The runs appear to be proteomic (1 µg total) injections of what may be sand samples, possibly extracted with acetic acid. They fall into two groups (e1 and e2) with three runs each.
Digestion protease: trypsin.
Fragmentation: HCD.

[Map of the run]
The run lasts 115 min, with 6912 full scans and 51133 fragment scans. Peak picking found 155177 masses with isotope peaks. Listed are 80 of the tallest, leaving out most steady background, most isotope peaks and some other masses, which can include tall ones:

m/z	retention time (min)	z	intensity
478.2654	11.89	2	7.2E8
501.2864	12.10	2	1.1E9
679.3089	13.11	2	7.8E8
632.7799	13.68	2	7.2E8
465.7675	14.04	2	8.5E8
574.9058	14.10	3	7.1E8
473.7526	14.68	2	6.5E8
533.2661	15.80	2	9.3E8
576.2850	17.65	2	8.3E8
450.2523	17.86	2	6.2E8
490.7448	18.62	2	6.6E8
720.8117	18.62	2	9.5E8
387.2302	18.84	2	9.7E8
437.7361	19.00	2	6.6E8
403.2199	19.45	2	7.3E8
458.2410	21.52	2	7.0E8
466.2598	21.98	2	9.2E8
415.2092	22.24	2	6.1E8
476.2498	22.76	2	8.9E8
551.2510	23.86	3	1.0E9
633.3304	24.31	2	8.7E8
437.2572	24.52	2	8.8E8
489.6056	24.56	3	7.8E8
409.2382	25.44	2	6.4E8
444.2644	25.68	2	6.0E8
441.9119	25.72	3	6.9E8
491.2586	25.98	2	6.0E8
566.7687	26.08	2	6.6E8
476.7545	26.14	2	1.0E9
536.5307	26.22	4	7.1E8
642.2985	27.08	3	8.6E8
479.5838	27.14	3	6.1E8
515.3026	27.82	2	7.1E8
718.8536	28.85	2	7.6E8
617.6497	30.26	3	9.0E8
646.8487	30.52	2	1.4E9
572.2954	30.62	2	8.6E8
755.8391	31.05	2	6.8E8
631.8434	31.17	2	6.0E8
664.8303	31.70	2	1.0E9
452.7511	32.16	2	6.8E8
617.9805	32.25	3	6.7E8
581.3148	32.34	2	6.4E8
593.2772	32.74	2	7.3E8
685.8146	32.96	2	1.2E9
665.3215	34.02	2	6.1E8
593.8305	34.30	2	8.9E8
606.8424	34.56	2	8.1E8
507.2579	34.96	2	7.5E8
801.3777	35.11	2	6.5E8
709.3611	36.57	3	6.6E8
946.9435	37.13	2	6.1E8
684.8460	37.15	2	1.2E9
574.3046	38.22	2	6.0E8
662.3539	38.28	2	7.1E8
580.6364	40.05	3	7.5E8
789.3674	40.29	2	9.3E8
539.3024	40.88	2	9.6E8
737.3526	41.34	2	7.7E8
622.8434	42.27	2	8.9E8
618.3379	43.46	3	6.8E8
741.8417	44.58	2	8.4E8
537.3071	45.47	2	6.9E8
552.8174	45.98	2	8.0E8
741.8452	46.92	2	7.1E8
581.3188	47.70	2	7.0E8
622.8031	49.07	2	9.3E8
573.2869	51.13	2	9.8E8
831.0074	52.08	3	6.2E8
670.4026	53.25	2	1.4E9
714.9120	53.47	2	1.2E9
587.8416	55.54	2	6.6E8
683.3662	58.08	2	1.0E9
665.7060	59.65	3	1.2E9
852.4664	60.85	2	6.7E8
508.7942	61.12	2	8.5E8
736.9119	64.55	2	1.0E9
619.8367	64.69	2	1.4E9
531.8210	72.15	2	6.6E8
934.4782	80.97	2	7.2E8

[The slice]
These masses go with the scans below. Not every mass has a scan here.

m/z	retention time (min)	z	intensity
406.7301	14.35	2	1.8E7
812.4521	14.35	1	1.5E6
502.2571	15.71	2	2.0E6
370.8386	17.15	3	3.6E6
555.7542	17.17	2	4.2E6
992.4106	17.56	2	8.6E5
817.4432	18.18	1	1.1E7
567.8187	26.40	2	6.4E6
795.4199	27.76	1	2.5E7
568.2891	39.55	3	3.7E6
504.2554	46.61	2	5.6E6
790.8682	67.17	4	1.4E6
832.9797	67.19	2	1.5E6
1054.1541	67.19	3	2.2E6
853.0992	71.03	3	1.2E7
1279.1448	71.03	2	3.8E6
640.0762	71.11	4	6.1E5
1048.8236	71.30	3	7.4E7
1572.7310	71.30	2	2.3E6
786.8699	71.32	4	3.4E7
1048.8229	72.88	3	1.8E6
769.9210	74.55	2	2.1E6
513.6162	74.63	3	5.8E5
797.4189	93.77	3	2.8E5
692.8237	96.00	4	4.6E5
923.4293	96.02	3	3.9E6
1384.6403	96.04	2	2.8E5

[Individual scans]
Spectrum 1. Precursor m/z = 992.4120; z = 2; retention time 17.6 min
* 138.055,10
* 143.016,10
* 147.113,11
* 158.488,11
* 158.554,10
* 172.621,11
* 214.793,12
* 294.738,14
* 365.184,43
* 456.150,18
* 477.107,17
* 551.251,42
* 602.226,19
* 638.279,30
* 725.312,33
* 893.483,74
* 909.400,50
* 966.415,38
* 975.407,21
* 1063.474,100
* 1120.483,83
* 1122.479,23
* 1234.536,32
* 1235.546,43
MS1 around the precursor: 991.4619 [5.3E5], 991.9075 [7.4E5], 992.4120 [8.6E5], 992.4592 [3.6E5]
Labelled peaks:
mz,ion
147.11,y1
365.18,y3
551.25,y5
602.23,b6-H2O
638.28,y6
725.31,y7
909.40,y9
966.42,y10
1063.47,y11
1120.48,y12
1234.54,y13
1235.55,y13 13C
Top hit: ASMSNEENGPGPSSSGESMK via the M+1 peak
ID confidence: 99%

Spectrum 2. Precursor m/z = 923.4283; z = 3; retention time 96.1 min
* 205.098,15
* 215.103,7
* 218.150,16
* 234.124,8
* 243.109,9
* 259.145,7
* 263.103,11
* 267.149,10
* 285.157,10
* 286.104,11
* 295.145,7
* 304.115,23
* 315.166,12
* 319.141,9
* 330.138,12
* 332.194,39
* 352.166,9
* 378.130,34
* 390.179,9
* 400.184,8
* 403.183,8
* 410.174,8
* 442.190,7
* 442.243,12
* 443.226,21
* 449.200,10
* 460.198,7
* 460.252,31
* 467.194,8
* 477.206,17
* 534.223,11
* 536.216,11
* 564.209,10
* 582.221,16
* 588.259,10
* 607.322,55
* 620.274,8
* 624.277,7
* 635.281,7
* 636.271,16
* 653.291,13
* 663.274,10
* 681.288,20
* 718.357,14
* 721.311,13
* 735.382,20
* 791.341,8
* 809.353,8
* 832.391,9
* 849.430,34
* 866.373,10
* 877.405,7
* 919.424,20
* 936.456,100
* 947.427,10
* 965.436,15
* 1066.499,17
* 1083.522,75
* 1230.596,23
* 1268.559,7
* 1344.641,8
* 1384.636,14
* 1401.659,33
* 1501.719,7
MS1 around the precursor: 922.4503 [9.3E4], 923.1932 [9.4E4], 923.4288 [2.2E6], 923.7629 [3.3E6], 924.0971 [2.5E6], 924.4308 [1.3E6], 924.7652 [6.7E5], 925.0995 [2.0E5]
Labelled peaks:
mz,ion
205.10,b2
215.10,int DV
218.15,y2
243.11,int NQ
263.10,int FD
267.15,int FF-CO
285.16,int VQG
286.10,int TSD-H2O
295.15,int FF
304.12,int TSD
315.17,y3-NH3
319.14,int GNF
332.19,y3
352.17,b3
378.13,int FDD
390.18,int NQF
400.18,int DVQG
403.18,int VTSD
410.17,int FFD
442.24,y4-H2O
443.23,y4-NH3
460.25,y4
467.19,b4
564.21,b5-H2O
582.22,b5
607.32,y5
653.29,a6
663.27,b6-H2O
681.29,b6
718.36,y6-NH3
735.38,y6
791.34,b7-H2O
809.35,b7
832.39,y7-NH3
849.43,y7
866.37,b8
919.42,y8-NH3
936.46,y8
947.43,b9-H2O
965.44,b9
1066.50,b10
1083.52,y9
1230.60,y10
1268.56,b12
1344.64,y11
1384.64,y12-NH3
1401.66,y12
Top hit: GFFDDVQGVTSDVGNFFSNQFQNAK
ID confidence: 99%

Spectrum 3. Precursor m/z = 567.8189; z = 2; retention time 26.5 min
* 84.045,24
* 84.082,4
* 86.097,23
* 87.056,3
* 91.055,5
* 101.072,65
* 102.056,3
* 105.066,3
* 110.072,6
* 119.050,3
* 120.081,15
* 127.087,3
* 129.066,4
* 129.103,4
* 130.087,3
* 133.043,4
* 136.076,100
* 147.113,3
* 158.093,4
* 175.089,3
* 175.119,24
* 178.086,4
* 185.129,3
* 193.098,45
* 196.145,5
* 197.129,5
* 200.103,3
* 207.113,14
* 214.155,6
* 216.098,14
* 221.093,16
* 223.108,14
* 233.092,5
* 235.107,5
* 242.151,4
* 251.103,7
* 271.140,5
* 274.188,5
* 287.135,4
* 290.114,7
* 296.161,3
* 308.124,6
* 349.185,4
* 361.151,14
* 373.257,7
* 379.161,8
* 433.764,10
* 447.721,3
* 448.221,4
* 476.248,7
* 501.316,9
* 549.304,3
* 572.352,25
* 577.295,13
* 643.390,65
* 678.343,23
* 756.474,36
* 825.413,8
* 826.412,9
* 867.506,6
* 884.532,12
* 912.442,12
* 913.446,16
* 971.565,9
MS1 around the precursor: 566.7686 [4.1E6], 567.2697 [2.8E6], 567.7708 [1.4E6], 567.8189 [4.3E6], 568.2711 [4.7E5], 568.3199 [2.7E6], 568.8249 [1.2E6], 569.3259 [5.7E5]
Labelled peaks:
mz,ion
84.05,Q-NH3 immonium
86.10,L/I immonium
101.07,Q immonium
136.08,Y immonium
158.09,y1-NH3
175.12,y1
185.13,int IA
200.10,int AQ
214.16,int QI-CO
216.10,int SQ
223.11,a2
233.09,b2-H2O
242.15,int QI
251.10,b2
271.14,int AAQ
274.19,y2
361.15,b3-H2O
373.26,y3
379.16,b3
501.32,y4
572.35,y5
643.39,y6
756.47,y7
867.51,y8-NH3
884.53,y8
971.57,y9
Top hit: YSQIAAQVVR
ID confidence: 99%
Looks chimeric with: GYSFTTTAER (2+, m/z 566.77): b2 221.09, b3 308.12, y4 476.25, y5 577.30, y6 678.34, y7 825.41, y8 912.44

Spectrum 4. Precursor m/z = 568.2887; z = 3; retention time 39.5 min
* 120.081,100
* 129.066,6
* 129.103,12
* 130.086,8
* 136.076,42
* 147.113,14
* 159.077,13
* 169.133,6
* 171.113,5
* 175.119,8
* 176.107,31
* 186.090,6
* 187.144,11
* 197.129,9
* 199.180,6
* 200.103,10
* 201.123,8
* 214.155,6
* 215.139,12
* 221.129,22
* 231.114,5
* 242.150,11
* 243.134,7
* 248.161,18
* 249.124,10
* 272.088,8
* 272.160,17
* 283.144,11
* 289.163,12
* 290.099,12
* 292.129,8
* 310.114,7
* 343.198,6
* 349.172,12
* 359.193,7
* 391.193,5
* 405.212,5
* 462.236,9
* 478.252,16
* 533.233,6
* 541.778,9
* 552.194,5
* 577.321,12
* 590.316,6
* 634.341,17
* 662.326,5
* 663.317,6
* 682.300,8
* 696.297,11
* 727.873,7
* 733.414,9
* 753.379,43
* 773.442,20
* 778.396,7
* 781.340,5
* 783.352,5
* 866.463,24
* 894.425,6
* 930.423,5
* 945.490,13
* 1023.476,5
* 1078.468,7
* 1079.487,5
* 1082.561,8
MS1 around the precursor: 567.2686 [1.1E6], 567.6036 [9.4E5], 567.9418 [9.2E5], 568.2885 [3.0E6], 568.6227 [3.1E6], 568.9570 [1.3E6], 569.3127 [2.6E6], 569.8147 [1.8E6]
Labelled peaks:
mz,ion
120.08,F immonium
129.10,y1-H2O
130.09,y1-NH3
147.11,y1
221.13,a2
231.11,b2-H2O
248.16,y2
249.12,b2
289.16,y5++
310.11,int HGD
343.20,int TIQ
359.19,y3-H2O
478.25,y4
541.78,y10++
577.32,y5
662.33,y12-H2O++
727.87,y13++
773.44,y7
778.40,y14++
930.42,b8
945.49,y9
Top hit: FTIQMHGDPVVTETK
ID confidence: 99%

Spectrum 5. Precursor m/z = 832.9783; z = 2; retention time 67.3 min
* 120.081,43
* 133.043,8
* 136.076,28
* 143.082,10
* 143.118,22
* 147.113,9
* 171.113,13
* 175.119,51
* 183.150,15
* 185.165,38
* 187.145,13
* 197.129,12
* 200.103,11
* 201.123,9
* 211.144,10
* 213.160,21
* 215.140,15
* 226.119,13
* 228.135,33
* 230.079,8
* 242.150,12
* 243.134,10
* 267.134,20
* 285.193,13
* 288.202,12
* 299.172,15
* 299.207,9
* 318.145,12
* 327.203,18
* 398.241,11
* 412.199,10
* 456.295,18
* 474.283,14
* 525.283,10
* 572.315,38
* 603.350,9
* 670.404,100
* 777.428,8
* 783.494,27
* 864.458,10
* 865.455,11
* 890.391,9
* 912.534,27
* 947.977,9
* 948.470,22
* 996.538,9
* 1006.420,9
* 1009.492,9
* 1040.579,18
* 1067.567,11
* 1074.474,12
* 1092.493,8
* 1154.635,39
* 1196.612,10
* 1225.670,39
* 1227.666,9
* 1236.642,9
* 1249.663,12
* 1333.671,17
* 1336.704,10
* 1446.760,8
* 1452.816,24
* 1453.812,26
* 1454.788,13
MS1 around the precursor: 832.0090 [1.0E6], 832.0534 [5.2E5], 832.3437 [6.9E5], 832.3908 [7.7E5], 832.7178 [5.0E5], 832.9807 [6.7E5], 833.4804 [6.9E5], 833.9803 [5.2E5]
Labelled peaks:
mz,ion
175.12,y1
185.17,a2
213.16,b2
228.14,int IGG
242.15,int GLA
288.20,y2
299.17,int LAN
299.21,a4
327.20,b4
474.28,y3
670.40,y5
783.49,y6
864.46,b9-H2O
912.53,y7
1154.64,y9
1225.67,y10
Top hit: VIGGLANQEIPVWLR
ID confidence: 99%

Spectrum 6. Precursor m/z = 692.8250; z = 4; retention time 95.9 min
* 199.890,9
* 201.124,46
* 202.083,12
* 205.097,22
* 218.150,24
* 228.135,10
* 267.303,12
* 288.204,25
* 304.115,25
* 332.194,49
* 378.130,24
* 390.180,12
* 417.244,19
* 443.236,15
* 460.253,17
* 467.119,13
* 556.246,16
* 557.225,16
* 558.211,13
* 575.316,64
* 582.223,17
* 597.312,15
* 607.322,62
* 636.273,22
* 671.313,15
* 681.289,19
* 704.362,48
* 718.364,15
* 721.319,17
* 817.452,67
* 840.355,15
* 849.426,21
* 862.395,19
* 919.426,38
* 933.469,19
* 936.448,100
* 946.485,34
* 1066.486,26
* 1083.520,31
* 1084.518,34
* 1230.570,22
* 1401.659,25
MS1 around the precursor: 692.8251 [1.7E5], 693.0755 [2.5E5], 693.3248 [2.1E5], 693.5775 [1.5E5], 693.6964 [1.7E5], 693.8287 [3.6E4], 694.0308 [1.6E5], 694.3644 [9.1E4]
The same neutral mass as scan 2, in a different charge state and at about the same time. Shared peaks include scan 2's y2, y3, y4, y5, y7, y8, y9 and y12.
Labelled peaks:
mz,ion
201.12,y2-NH3
202.08,int SN
205.10,b2
218.15,y2
228.14,int VQ
304.12,int TSD
332.19,y3
378.13,int FDD
390.18,int NQF
460.25,y4
582.22,b5
607.32,y5
681.29,b6
849.43,y7
919.43,y8-NH3
936.45,y8
1066.49,b10
1083.52,y9
1084.52,y9 13C
1401.66,y12
Top hit: GFFDDVQGVTSDVGNFFSNQFQNAK
ID confidence: 99%

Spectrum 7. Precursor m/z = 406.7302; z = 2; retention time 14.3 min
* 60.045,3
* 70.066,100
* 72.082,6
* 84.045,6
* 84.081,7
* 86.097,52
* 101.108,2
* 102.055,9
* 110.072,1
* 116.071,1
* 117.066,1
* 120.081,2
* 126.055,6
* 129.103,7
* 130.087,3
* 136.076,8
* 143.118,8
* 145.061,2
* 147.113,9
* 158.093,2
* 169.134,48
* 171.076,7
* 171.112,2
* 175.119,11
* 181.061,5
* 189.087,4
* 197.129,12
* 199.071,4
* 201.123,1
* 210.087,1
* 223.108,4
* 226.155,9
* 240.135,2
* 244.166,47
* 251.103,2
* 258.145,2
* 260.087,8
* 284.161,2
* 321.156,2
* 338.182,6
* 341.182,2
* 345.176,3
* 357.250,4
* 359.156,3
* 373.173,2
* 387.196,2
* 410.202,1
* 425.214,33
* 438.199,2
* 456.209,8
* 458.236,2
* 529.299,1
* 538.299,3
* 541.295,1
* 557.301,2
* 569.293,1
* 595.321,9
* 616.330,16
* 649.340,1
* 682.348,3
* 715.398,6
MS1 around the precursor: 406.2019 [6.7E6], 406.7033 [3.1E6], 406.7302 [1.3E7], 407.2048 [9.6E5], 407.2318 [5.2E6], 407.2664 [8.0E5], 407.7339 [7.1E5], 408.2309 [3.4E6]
Labelled peaks:
mz,ion
60.05,S immonium
70.07,P immonium
72.08,V immonium
84.08,K-NH3 immonium
86.10,L/I immonium
101.11,K immonium
117.07,int SG-CO
129.10,y1-H2O
130.09,y1-NH3
145.06,int SG
147.11,y1
169.13,a2
197.13,b2
226.16,y2-H2O
244.17,y2
260.09,int SGD
284.16,b3
341.18,b4
357.25,y3
359.16,int VSGD
373.17,int SGDI
438.20,b5-H2O
456.21,b5
529.30,y5
541.30,a6
569.29,b6
616.33,y6
715.40,y7
Top hit: PVSGDIPK
ID confidence: 90%
Next best: GDSVPIPK (prob. 5%)
Different peptides fit this precursor.
Looks chimeric with: ESGLSYR (2+, m/z 406.20): y1 175.12, y2 338.18, y3 425.21, y4 538.30, y5 595.32, y6 682.35

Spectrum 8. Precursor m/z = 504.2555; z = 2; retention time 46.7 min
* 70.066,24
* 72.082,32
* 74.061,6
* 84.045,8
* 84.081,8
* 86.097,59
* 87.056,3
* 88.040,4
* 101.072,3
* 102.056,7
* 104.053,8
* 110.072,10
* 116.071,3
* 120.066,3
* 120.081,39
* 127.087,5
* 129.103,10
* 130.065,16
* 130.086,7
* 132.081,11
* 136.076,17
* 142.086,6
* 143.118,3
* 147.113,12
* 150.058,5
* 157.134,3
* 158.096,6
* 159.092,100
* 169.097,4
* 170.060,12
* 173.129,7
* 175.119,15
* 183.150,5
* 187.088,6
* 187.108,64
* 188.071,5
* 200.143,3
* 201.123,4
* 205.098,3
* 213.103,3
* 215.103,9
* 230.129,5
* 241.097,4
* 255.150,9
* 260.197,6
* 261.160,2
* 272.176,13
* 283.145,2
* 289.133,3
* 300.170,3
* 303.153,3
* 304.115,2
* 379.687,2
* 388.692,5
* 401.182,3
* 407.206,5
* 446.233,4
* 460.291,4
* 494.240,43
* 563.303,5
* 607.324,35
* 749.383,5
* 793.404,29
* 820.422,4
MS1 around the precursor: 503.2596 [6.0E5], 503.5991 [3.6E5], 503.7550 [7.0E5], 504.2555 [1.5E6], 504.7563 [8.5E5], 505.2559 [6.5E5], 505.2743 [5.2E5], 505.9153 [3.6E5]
Labelled peaks:
mz,ion
72.08,V immonium
74.06,T immonium
86.10,L/I immonium
88.04,a1
104.05,M immonium
159.09,W immonium
173.13,int LS-CO
175.12,y1
187.11,a2
201.12,int LS
215.10,b2
272.18,int WL-CO
289.13,y2-NH3
300.17,int WL
388.69,y6-NH3++
401.18,b3
407.21,y3
494.24,y4
607.32,y5
793.40,y6
Top hit: DVWLSTMR
ID confidence: 99%

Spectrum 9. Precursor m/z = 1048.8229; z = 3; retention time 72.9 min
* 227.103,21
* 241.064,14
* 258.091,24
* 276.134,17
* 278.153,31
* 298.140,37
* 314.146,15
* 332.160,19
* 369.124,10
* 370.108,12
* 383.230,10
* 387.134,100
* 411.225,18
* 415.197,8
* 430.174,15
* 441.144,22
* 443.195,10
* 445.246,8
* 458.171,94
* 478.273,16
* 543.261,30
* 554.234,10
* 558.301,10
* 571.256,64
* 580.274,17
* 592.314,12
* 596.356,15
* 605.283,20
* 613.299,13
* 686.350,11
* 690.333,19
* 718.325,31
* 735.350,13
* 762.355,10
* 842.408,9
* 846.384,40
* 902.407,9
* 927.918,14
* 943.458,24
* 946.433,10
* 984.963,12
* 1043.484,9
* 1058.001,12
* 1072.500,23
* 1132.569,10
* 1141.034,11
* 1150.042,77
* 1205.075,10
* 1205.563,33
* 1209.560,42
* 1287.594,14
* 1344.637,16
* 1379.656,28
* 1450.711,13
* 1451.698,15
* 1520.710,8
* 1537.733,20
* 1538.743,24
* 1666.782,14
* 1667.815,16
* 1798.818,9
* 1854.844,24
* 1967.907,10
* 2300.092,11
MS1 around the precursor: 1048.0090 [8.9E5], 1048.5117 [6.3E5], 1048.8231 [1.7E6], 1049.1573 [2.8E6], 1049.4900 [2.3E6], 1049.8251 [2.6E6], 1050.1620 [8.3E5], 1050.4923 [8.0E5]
Labelled peaks:
mz,ion
227.10,int PE
258.09,b2
276.13,int FQ
278.15,y2
298.14,int PEA
332.16,int PSF
369.12,b3-H2O
387.13,b3
411.23,int PEAL
430.17,a4
445.25,int PSFL
458.17,b4
478.27,y4
543.26,a5
571.26,b5
592.31,y5
605.28,y10++
686.35,int PEALFQ
690.33,y12++
718.33,b6
842.41,y7
846.38,b7
927.92,y17++
943.46,y8
1058.00,y19++
1072.50,y9
1141.03,y21-H2O++
1150.04,y21++
1205.08,y22-H2O++
1205.56,y22-NH3++
1209.56,y10
1287.59,y23++
1379.66,y12
1450.71,y13
1520.71,y14-NH3
1537.73,y14
1538.74,y14 13C
1666.78,y15
1854.84,y17
1967.91,y18
Top hit: C[Carbamidomethyl]PEALFQPSFLGMESAGIHETSYNSIMK
ID confidence: 99%

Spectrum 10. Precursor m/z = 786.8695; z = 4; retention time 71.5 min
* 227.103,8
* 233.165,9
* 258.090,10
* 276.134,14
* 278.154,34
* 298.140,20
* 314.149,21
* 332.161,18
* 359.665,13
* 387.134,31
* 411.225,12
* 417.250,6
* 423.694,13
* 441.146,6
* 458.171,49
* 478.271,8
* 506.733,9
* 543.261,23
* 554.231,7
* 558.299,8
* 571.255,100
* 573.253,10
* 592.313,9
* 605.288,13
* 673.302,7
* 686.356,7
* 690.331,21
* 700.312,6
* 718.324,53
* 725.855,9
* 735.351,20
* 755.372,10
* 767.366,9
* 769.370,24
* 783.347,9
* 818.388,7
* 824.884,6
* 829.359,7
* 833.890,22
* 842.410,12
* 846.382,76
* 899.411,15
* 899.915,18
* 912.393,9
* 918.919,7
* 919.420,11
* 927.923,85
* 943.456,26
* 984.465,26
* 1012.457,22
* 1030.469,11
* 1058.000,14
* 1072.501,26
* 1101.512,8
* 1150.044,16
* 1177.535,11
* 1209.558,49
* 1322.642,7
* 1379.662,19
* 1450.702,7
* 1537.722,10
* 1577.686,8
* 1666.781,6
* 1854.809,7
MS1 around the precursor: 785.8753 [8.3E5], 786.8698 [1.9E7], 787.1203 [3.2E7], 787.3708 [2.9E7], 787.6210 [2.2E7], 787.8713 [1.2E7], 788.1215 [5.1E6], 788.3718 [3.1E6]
Same neutral mass as scan 9, at another charge. The peaks in common include that scan's y12, y12++, y13, y14, y15, y17++, y19++ and y21++.
Labelled peaks:
mz,ion
227.10,int PE
258.09,b2
276.13,int FQ
278.15,y2
298.14,int PEA
314.15,int PSF-H2O
332.16,int PSF
387.13,b3
411.23,int PEAL
458.17,b4
478.27,y4
543.26,a5
571.26,b5
592.31,y5
605.29,y10++
686.36,int PEALFQ
690.33,y12++
700.31,b6-H2O
718.32,b6
725.86,y13++
755.37,y6
769.37,y14++
818.39,a7
824.88,y15-H2O++
829.36,b7-NH3
833.89,y15++
842.41,y7
846.38,b7
899.41,y16++
899.92,y16++ 13C
918.92,y17-H2O++
919.42,y17-H2O++ 13C
927.92,y17++
943.46,y8
984.47,y18++
1012.46,b9-H2O
1030.47,b9
1058.00,y19++
1072.50,y9
1101.51,b20++
1150.04,y21++
1177.54,b10
1209.56,y10
1322.64,y11
1379.66,y12
1450.70,y13
1537.72,y14
1666.78,y15
Top hit: C[Carbamidomethyl]PEALFQPSFLGMESAGIHETSYNSIMK
ID confidence: 99%

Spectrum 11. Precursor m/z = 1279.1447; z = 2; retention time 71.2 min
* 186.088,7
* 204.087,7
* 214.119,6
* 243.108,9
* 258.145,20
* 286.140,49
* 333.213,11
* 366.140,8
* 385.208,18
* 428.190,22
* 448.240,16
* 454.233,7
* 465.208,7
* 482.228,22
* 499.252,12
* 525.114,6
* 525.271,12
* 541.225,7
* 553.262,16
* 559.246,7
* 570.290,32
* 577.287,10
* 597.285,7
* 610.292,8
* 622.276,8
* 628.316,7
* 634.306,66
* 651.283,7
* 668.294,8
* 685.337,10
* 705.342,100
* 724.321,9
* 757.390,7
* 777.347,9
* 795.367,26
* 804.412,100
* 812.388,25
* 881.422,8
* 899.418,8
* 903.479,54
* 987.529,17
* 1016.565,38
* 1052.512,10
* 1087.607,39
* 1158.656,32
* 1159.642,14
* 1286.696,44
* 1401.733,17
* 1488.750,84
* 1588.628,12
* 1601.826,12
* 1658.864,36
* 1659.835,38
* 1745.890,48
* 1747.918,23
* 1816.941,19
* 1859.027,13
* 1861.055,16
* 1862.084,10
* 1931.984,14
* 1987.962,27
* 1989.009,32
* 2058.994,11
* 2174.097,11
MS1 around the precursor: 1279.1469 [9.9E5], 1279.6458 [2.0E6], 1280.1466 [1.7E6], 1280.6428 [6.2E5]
Labelled peaks:
mz,ion
186.09,int NA
214.12,int VN
243.11,int NAG
258.15,a3
286.14,b3
333.21,y3
385.21,b4
448.24,y4
482.23,b5-NH3
499.25,b5
553.26,b6-NH3
570.29,b6
577.29,y5
610.29,b7-NH3
634.31,y6
705.34,y7
724.32,b8-NH3
795.37,b9-NH3
804.41,y8
812.39,b9
881.42,b10-H2O
899.42,b10
903.48,y9
1016.57,y10
1052.51,b12-NH3
1087.61,y11
1286.70,y14
1401.73,y15
1488.75,y16
1601.83,y17
1658.86,y18
1745.89,y19
1816.94,y20
Top hit: DGLVNAGNASGISDGAAALVVAGEDSVK
ID confidence: 99%

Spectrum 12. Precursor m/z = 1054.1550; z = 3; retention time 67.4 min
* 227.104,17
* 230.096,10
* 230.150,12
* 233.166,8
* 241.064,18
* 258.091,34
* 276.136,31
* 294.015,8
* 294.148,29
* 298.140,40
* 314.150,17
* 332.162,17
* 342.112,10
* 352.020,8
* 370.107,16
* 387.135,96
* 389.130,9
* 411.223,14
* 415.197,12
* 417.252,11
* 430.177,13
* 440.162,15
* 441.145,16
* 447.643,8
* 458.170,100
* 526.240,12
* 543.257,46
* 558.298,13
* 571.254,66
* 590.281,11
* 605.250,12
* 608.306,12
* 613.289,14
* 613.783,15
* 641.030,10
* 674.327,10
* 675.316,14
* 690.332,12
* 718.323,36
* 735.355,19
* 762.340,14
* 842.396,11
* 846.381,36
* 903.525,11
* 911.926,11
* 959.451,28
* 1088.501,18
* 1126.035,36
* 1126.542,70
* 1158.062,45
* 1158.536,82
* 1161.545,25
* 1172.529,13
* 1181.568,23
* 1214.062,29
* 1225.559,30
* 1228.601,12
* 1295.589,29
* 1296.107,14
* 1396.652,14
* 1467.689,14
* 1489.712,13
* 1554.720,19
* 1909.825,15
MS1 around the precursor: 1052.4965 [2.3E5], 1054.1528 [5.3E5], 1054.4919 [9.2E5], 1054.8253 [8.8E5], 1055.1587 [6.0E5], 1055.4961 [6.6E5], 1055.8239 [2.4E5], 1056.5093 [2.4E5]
Compared with scan 10, the neutral mass is about 15.99 Da heavier. The peaks in common include scan 10's b2, b3, b4, b5, b6 and b7. Moved by the same mass: scan 10's y2 to 294.15, y5 to 608.31, y8 to 959.45, y9 to 1088.50, y10 to 1225.56.
Labelled peaks:
mz,ion
230.10,a2
230.15,y2-CH4SO
258.09,b2
276.14,y2-H2O
294.15,y2
298.14,int PEA
314.15,int PSF-H2O
332.16,int PSF
387.14,b3
411.22,int PEAL
430.18,a4
440.16,b4-H2O
458.17,b4
543.26,a5
571.25,b5
608.31,y5
690.33,a6
718.32,b6
846.38,b7
959.45,y8
1088.50,y9
1225.56,y10
1295.59,y23++
Top hit: C[Carbamidomethyl]PEALFQPSFLGMESAGIHETSYNSIM[Oxidation]K
ID confidence: 90%

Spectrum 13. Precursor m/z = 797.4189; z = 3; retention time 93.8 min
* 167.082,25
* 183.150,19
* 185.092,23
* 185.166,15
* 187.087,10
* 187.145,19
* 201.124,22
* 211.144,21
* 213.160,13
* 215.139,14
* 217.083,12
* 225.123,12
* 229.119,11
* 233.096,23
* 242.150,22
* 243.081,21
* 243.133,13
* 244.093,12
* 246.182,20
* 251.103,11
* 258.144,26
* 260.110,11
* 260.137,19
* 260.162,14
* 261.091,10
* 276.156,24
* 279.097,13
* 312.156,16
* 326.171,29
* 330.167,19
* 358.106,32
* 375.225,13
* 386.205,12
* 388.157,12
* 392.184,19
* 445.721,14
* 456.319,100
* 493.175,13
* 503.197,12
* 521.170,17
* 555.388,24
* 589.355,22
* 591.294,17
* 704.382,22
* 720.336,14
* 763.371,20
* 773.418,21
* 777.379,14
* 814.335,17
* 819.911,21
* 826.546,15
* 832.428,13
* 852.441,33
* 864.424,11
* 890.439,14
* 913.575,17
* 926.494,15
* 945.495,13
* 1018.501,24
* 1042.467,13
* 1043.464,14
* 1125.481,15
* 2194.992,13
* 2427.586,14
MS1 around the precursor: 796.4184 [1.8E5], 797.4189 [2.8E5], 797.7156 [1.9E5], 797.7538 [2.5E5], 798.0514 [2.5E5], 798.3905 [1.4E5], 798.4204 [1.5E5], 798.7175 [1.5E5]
Labelled peaks:
mz,ion
243.08,b2-NH3
246.18,y2
260.11,b2
312.16,int PDV
330.17,int LDT
456.32,y4
503.20,b4
555.39,y5
814.34,b7
826.55,y8
913.58,y9
1042.47,b9
1043.46,b9 13C
1125.48,b10-H2O
Top hit: MQQDPDVLDTWFSSALVPLVK via the M+1 peak
ID confidence: 90%

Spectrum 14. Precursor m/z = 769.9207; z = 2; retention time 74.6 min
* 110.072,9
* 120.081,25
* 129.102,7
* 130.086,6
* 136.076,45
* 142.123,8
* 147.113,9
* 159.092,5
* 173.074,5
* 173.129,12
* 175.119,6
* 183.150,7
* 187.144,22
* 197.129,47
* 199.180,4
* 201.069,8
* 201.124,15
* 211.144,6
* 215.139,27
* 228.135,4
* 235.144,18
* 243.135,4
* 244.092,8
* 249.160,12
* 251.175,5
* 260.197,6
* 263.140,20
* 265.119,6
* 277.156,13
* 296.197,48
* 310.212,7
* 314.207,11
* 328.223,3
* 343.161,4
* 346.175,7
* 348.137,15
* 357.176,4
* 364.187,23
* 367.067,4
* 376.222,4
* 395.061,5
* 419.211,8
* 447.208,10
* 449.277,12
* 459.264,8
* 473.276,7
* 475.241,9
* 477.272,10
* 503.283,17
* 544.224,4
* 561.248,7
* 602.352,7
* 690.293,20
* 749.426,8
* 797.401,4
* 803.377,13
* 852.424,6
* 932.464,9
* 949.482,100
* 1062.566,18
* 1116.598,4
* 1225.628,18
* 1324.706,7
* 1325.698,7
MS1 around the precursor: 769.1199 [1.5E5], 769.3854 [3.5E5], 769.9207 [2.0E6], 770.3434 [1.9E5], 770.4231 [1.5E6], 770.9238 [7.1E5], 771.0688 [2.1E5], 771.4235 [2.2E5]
Labelled peaks:
mz,ion
120.08,F immonium
129.10,y1-H2O
130.09,y1-NH3
136.08,Y immonium
147.11,y1
173.07,int PC-CO
173.13,int TV-CO
183.15,int LP-CO
187.14,a2
197.13,b2-H2O
201.07,int PC
201.12,int TV
211.14,int LP
215.14,b2
235.14,int VY-CO
243.14,int EL
244.09,int NE
249.16,int YL-CO
260.20,y2
263.14,int VY
277.16,int YL
296.20,b3-H2O
314.21,b3
343.16,int VNE
346.18,int TVY-H2O
348.14,int PCF
357.18,int NEL
364.19,int TVY
376.22,int VYL
447.21,int PCFV
449.28,a4
459.26,b4-H2O
473.28,int VYLP
475.24,y8++
477.27,b4
503.28,y4
561.25,int PCFVN
602.35,y5
690.29,int PCFVNE
749.43,y6
852.42,y7
932.46,y8-NH3
949.48,y8
1062.57,y9
1225.63,y10
1324.71,y11
1325.70,y11 13C
Top hit: ITVYLPCFVNELK
ID confidence: 99%

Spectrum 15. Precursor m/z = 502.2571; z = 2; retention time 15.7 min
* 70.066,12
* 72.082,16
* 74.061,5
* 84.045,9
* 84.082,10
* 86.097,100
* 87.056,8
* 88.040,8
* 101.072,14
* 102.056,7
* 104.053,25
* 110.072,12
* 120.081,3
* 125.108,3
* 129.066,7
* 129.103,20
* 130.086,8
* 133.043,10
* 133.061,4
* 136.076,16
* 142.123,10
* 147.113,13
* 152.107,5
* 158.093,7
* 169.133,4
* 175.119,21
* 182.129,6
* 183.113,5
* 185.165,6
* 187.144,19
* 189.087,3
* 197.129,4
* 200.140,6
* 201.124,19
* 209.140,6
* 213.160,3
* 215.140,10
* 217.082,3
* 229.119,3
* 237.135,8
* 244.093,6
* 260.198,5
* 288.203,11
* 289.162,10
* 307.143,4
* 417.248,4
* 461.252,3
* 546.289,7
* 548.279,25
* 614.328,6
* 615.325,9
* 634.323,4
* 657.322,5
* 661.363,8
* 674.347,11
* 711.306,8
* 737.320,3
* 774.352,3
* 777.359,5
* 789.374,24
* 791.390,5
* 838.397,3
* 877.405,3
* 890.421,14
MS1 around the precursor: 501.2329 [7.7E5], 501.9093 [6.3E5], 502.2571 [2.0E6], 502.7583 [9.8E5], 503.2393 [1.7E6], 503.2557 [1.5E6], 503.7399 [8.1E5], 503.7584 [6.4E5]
Labelled peaks:
mz,ion
74.06,T immonium
84.05,E-H2O immonium
86.10,L/I immonium
88.04,D immonium
101.07,Q immonium
102.06,E immonium
158.09,y1-NH3
175.12,y1
187.14,a2
197.13,b2-H2O
215.14,b2
288.20,y2
417.25,y3
546.29,y4
657.32,y5-NH3
674.35,y5
789.37,y6
890.42,y7
Top hit: LTDQEELR
ID confidence: 99%

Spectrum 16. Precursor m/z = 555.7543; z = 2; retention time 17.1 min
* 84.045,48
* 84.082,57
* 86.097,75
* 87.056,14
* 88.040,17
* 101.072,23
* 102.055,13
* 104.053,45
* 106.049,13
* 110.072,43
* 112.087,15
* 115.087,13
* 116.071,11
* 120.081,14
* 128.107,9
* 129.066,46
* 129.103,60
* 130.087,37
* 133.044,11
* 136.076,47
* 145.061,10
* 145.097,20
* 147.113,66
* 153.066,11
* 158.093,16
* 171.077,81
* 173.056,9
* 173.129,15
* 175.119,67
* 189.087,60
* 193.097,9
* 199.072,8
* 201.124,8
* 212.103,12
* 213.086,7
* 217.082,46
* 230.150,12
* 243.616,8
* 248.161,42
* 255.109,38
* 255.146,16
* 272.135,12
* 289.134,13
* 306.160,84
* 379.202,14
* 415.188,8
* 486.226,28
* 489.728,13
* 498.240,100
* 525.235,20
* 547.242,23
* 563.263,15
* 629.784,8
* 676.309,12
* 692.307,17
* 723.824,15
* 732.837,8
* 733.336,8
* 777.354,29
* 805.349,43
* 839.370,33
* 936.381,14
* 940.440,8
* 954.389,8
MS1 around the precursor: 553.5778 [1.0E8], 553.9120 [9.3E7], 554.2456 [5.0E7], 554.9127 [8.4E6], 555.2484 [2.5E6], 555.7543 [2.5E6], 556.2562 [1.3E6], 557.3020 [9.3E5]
Labelled peaks:
mz,ion
84.05,E-H2O immonium
88.04,a1
101.07,Q immonium
102.06,E immonium
104.05,M immonium
112.09,R-NH3 immonium
120.08,F immonium
158.09,y1-NH3
175.12,y1
255.11,b2-NH3
272.14,b2
289.13,y2-NH3
306.16,y2
489.73,y7-NH3++
498.24,y7++
547.24,prec-NH3++
563.26,y4
676.31,b5
692.31,y5
777.35,a6
805.35,b6
839.37,y6
936.38,b7
Top hit: DRFEQEMR
ID confidence: 99%

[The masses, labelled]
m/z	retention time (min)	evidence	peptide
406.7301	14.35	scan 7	PVSGDIPK
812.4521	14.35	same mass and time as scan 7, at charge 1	PVSGDIPK
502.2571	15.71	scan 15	LTDQEELR
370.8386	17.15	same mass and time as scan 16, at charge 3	DRFEQEMR
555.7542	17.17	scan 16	DRFEQEMR
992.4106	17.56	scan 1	ASMSNEENGPGPSSSGESMK via the M+1 peak
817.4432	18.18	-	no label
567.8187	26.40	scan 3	YSQIAAQVVR
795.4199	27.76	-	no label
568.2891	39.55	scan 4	FTIQMHGDPVVTETK
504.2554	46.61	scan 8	DVWLSTMR
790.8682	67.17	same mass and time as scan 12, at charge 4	C[Carbamidomethyl]PEALFQPSFLGMESAGIHETSYNSIM[Oxidation]K
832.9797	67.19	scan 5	VIGGLANQEIPVWLR
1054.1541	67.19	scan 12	C[Carbamidomethyl]PEALFQPSFLGMESAGIHETSYNSIM[Oxidation]K
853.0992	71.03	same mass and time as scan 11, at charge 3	DGLVNAGNASGISDGAAALVVAGEDSVK
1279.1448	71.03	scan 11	DGLVNAGNASGISDGAAALVVAGEDSVK
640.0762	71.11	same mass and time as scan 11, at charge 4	DGLVNAGNASGISDGAAALVVAGEDSVK
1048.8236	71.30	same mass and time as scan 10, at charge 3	C[Carbamidomethyl]PEALFQPSFLGMESAGIHETSYNSIMK
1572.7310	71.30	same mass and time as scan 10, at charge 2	C[Carbamidomethyl]PEALFQPSFLGMESAGIHETSYNSIMK
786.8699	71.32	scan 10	C[Carbamidomethyl]PEALFQPSFLGMESAGIHETSYNSIMK
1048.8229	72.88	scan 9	C[Carbamidomethyl]PEALFQPSFLGMESAGIHETSYNSIMK
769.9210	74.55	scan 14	ITVYLPCFVNELK
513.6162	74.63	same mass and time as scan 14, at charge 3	ITVYLPCFVNELK
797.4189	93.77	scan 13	MQQDPDVLDTWFSSALVPLVK via the M+1 peak
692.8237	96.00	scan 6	GFFDDVQGVTSDVGNFFSNQFQNAK
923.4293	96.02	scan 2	GFFDDVQGVTSDVGNFFSNQFQNAK
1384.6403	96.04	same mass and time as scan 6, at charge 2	GFFDDVQGVTSDVGNFFSNQFQNAK